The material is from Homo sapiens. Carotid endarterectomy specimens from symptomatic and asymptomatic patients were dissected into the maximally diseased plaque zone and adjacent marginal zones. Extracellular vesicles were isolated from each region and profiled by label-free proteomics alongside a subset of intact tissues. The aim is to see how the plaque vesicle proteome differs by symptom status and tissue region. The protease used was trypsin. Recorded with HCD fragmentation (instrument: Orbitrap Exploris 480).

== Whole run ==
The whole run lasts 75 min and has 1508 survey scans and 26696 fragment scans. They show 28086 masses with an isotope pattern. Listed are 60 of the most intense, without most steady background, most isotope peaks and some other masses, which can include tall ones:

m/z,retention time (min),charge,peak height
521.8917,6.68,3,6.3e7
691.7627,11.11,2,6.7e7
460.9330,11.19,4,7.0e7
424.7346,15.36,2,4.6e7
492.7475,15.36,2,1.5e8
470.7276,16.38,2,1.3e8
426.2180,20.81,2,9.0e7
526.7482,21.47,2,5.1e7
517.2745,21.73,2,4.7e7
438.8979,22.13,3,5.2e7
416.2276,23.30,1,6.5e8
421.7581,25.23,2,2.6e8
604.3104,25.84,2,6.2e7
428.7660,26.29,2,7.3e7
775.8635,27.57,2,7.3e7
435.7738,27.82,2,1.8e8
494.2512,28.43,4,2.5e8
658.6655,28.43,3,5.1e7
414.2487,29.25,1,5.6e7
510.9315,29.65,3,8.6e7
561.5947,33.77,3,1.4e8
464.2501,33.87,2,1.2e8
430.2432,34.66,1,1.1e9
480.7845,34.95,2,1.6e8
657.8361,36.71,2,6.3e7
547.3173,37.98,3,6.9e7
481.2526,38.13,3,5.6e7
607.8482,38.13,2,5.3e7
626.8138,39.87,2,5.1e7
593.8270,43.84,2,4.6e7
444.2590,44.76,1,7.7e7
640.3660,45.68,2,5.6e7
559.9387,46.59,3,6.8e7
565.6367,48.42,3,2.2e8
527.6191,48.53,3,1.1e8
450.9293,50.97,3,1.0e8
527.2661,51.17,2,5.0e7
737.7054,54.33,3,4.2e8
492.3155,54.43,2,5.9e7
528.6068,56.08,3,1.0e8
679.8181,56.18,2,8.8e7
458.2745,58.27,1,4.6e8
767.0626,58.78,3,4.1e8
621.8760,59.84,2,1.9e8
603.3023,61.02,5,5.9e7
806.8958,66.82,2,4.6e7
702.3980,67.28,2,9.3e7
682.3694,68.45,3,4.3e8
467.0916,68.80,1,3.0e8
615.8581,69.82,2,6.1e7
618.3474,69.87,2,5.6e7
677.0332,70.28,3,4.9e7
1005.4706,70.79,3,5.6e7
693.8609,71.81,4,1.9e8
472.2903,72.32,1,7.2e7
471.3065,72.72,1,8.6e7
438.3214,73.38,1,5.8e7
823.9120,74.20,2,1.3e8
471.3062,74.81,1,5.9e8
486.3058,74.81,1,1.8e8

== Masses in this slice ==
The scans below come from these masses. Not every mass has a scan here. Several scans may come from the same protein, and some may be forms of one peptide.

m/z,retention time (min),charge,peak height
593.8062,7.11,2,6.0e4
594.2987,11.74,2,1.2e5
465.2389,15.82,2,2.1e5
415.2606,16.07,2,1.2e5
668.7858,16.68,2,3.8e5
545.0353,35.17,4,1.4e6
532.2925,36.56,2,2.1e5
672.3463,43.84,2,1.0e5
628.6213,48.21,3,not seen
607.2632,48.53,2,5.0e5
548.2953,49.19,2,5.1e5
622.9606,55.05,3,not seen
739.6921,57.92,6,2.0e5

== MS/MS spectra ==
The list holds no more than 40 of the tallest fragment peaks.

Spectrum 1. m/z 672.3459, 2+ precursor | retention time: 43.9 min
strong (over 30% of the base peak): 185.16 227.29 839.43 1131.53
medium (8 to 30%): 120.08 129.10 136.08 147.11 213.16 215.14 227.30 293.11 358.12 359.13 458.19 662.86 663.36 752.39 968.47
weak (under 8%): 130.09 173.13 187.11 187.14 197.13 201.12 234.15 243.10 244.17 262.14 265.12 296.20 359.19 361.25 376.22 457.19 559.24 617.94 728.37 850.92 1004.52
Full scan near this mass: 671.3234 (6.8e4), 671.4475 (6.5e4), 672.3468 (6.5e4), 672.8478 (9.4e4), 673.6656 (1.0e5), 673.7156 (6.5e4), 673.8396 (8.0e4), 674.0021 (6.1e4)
Top candidate: LVYESGSLNFSK [firm]
From: Apolipoprotein B-100 (APOB, P04114)
Peak identities: Imm-F 120.08; y1-H2O 129.10; y1-NH3 130.09; Imm-Y 136.08; y1 147.11; internal-SL-CO 173.13; a2 185.16; internal-SL 201.12; b2 213.16; y2 234.15; internal-YE-CO 265.12; internal-YE 293.11; b3 376.22; y7 752.39; y8 839.43; y9 968.47; y10 1131.53

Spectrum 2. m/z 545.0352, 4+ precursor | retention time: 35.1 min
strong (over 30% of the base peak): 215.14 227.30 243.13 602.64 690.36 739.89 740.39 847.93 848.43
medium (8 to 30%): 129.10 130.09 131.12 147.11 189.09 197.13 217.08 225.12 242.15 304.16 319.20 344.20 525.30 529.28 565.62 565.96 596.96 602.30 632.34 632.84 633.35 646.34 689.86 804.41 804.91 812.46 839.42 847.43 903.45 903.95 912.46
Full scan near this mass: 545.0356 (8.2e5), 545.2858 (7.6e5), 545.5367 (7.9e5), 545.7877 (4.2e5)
Top candidate: LEIQSQ(deam)VDSQHVGHSVLTAK [tentative]; else LEIQSQVDSQ(deam)HVGHSVLTAK [speculative]; else LEIQ(deam)SQVDSQHVGHSVLTAK [speculative]
Positional isomers that this scan does not fully resolve.
From: Apolipoprotein B-100 (APOB, P04114), if the peptide is right
Peak identities, assuming the first: y1-H2O 129.10; y1-NH3 130.09; y1 147.11; a2 215.14; b2-H2O 225.12; b2 243.13; y3 319.20; y12 2+ 632.34; y12 2+ M+1 632.84; y12 2+ M+2 633.35; y13 2+ 689.86; y8 812.46; y16 2+ 847.43

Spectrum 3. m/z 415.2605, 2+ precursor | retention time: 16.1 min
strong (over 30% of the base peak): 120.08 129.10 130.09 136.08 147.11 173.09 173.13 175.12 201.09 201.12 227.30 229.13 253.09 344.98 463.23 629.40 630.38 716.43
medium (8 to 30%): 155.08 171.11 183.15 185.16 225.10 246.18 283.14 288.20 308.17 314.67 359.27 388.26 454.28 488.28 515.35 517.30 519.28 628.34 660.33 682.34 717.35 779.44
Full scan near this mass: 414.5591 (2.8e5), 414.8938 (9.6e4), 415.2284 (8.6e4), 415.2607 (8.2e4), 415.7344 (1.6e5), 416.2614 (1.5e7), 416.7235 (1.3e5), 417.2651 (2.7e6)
Top candidate: LSNGVIVK [firm]
From: Apolipoprotein B-100 (APOB, P04114)
Peak identities: y1-H2O 129.10; y1-NH3 130.09; y1 147.11; a2 173.13; b2 201.12; y2 246.18; y3 359.27; y5 515.35; y6 629.40; y7 716.43

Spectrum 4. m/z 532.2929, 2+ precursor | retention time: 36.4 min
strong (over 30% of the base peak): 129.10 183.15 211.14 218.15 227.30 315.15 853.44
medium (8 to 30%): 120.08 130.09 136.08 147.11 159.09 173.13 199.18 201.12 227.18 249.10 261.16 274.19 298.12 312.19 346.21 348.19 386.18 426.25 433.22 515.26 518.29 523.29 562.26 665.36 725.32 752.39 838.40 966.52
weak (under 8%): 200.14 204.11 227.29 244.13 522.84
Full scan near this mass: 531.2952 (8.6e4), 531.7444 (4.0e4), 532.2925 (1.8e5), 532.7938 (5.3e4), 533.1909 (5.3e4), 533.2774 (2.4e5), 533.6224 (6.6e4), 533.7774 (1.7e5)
Top candidate: PLTSFGLSNK [firm]
From: Apolipoprotein B-100 (APOB, P04114)
Peak identities: Imm-F 120.08; y1-H2O 129.10; y1-NH3 130.09; y1 147.11; internal-LS-CO 173.13; a2 183.15; internal-LS 201.12; b2 211.14; y2-NH3 244.13; y2 261.16; b3 312.19; y3 348.19; y5 518.29; precursor-H2O 2+ 523.29; y6 665.36; y7 752.39; y8 853.44; y9 966.52

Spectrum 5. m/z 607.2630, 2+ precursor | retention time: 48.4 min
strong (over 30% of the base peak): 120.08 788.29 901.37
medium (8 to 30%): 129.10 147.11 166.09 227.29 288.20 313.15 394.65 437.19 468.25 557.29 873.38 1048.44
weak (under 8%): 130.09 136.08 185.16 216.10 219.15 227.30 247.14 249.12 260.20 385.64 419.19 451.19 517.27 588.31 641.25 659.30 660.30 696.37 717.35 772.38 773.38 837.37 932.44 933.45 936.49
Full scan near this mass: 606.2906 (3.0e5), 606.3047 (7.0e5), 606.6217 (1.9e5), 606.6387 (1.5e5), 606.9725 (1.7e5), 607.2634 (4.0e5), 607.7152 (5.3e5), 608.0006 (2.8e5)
Top candidate: TEHGSEM(ox)LFF [fair]
From: Apolipoprotein B-100 (APOB, P04114), if the peptide is right
Peak identities: Imm-F 120.08; y1 166.09; y2 313.15; b7-H2O 2+ 385.64; b7 2+ 394.65; b8 2+ 451.19; b6 641.25; b7 788.29; b8-CH4SO 837.37; a8 873.38; b8 901.37; b9 1048.44

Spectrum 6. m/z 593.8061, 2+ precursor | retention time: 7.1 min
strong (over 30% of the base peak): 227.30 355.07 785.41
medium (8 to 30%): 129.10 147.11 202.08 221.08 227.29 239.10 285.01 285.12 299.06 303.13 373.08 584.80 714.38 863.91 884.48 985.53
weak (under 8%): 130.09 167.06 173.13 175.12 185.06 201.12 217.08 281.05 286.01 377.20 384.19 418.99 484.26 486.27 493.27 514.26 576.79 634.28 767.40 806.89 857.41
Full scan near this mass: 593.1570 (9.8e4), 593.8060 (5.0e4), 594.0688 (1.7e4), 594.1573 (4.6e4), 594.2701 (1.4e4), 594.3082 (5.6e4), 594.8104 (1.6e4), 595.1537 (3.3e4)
Top candidate: SNTVASLHTEK [firm]
From: Apolipoprotein B-100 (APOB, P04114)
Peak identities: y1-H2O 129.10; y1-NH3 130.09; y1 147.11; internal-TV-CO 173.13; b2-NH3 185.06; internal-TV 201.12; b2 202.08; b3-H2O 285.12; b3 303.13; y3 377.20; b4-H2O 384.19; y9-H2O 2+ 484.26; y9 2+ 493.27; y4 514.26; precursor-H2O 2+ 584.80; y6 714.38; y7-H2O 767.40; y7 785.41; y8 884.48; y9 985.53

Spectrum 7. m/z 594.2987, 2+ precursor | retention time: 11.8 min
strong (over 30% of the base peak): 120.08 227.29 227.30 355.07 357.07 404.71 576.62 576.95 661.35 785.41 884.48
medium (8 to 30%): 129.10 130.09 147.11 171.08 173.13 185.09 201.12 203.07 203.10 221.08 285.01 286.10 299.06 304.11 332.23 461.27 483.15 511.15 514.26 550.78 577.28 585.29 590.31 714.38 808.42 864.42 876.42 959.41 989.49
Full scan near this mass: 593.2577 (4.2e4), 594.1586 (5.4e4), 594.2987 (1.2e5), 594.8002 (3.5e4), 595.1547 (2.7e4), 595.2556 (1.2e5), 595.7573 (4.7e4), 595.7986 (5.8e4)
Relative to scan 6, the neutral mass is about 0.99 Da heavier. The peaks in common include that scan's y1, y4, y6, y7 and y8. Shifted by that mass: that scan's b2 to 203.07, b3 to 304.11.
Top candidate: SN(deam)TVASLHTEK [firm]
From: Apolipoprotein B-100 (APOB, P04114)
Peak identities: y1-H2O 129.10; y1-NH3 130.09; y1 147.11; b2 203.07; b3-H2O 286.10; b3 304.11; y4 514.26; y10 2+ 550.78; precursor-H2O 2+ 585.29; y6 714.38; y7 785.41; y8 884.48

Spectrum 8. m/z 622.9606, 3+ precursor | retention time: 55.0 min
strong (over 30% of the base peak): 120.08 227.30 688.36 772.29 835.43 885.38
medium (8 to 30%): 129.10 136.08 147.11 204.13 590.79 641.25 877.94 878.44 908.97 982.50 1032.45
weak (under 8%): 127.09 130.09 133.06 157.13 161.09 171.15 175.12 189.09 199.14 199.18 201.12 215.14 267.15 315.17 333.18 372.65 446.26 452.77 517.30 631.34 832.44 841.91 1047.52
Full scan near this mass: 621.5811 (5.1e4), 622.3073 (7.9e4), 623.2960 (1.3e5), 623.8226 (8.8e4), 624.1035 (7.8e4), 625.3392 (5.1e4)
Top candidate: TEHGSEMLFFGNAIEGK [firm]
From: Apolipoprotein B-100 (APOB, P04114)
Peak identities: Imm-F 120.08; y1-H2O 129.10; y1-NH3 130.09; y1 147.11; y2 204.13; y3-H2O 315.17; y3 333.18; y4 446.26; y5 517.30; y6 631.34; b6 641.25; y7 688.36; b7 772.29; y8 835.43; b8 885.38; y9 982.50; b9 1032.45

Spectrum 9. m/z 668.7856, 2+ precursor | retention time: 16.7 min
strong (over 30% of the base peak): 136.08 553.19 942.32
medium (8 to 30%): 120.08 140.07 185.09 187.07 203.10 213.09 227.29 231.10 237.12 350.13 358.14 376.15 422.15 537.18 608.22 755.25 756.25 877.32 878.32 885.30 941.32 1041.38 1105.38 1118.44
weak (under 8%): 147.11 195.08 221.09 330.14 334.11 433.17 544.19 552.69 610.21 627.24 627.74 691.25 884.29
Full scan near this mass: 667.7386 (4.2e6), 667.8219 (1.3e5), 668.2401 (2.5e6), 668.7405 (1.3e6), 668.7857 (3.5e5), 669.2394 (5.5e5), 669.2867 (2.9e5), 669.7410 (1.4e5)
Top candidate: FSDEGTHESQIS [tentative]
From: Apolipoprotein B-100 (APOB, P04114), if the peptide is right
Peak identities: Imm-F 120.08; b3 350.13; b10 1118.44

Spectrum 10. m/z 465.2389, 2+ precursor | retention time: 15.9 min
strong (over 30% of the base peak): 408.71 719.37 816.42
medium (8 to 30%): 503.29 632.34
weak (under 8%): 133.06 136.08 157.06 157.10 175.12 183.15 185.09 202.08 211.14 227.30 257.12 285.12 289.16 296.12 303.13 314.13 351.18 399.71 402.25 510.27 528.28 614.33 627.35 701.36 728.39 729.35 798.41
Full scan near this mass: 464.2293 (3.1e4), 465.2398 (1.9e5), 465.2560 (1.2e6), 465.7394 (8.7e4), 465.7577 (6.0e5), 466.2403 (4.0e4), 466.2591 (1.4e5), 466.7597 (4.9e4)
Against scan 6, the neutral mass is about 257.13 Da lighter. The peaks in common include scan 6's b2 and b3. Moved by the same mass: scan 6's y4 to 257.12 (y2 here), y7 to 528.28 (y5 here), y8 to 627.35 (y6 here), y9 to 728.39 (y7 here).
Top candidate: SNTVASLHT [fair]
From: Apolipoprotein B-100 (APOB, P04114), if the peptide is right
Peak identities: b2 202.08; y2 257.12; b3-H2O 285.12; b3 303.13; y5-H2O 510.27; y5 528.28; y6 627.35; y7 728.39

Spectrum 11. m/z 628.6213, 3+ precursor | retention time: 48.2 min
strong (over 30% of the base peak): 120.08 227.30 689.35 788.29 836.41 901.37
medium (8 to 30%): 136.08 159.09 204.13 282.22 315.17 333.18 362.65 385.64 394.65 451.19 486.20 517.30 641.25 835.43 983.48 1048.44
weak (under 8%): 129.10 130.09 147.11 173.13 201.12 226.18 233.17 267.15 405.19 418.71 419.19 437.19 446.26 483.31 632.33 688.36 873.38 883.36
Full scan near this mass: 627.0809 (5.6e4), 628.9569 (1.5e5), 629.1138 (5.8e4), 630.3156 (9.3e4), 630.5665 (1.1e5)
Compared with scan 8, the neutral mass is about 16.98 Da heavier. The peaks in common include scan 8's b6, y1, y2, y3, y4 and y5.
Top candidate: TEHGSEM(ox)LFFGN(deam)AIEGK [firm]
From: Apolipoprotein B-100 (APOB, P04114)
Peak identities: Imm-F 120.08; y1-H2O 129.10; y1-NH3 130.09; y1 147.11; y2 204.13; y3-H2O 315.17; y3 333.18; b7-H2O 2+ 385.64; b7 2+ 394.65; y8 2+ 418.71; y4 446.26; b8 2+ 451.19; y5 517.30; y6 632.33; b6 641.25; y7 689.35; b7 788.29; y8 836.41; a8 873.38; b8-H2O 883.36; b8 901.37; y9 983.48; b9 1048.44

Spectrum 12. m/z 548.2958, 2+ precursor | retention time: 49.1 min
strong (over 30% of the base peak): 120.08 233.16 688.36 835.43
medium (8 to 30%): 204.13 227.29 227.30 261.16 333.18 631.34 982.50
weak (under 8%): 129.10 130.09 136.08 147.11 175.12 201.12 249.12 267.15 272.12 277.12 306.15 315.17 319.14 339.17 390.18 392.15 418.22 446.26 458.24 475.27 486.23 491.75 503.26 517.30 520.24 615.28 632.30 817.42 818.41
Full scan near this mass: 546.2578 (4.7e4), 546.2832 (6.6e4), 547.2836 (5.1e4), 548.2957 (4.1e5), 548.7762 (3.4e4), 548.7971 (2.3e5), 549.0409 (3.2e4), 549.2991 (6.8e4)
Relative to scan 8, the neutral mass is about 771.28 Da lighter. Shared peaks include scan 8's y2, y3, y4, y5, y6, y7, y8 and y9. Moved by the same mass: scan 8's b9 to 261.16 (b2 here).
Top candidate: LFFGNAIEGK [firm]
From: Apolipoprotein B-100 (APOB, P04114)
Peak identities: Imm-F 120.08; y1-H2O 129.10; y1-NH3 130.09; y1 147.11; y2 204.13; a2 233.16; b2 261.16; y3-H2O 315.17; internal-FGN 319.14; y3 333.18; internal-FGNA 390.18; y8 2+ 418.22; y4 446.26; y9 2+ 491.75; y5 517.30; y6 631.34; y7 688.36; y8-H2O 817.42; y8-NH3 818.41; y8 835.43; y9 982.50

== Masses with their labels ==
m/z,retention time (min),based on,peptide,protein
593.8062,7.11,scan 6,SNTVASLHTEK,APOB
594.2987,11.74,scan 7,SN(deam)TVASLHTEK,APOB
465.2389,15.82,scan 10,SNTVASLHT (uncertain),"APOB, if the peptide is right"
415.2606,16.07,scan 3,LSNGVIVK,APOB
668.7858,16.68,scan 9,FSDEGTHESQIS (only a guess),"APOB, if the peptide is right"
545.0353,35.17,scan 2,LEIQSQ(deam)VDSQHVGHSVLTAK (only a guess),"APOB, if the peptide is right"
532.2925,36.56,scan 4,PLTSFGLSNK,APOB
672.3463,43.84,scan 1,LVYESGSLNFSK,APOB
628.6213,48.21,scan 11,TEHGSEM(ox)LFFGN(deam)AIEGK,APOB
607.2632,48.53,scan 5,TEHGSEM(ox)LFF (uncertain),"APOB, if the peptide is right"
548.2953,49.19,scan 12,LFFGNAIEGK,APOB
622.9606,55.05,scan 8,TEHGSEMLFFGNAIEGK,APOB
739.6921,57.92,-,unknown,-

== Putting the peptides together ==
- Scans 1, 3, 4, 6, 7, 8, 11 and 12: 6 peptides of Apolipoprotein B-100 (APOB, P04114). These scans cover residues 2837-2864, 2869-2876, 2953-2962 and 2974-2985 of its 4563 residues. Scans 2, 5, 9 and 10 may belong here too.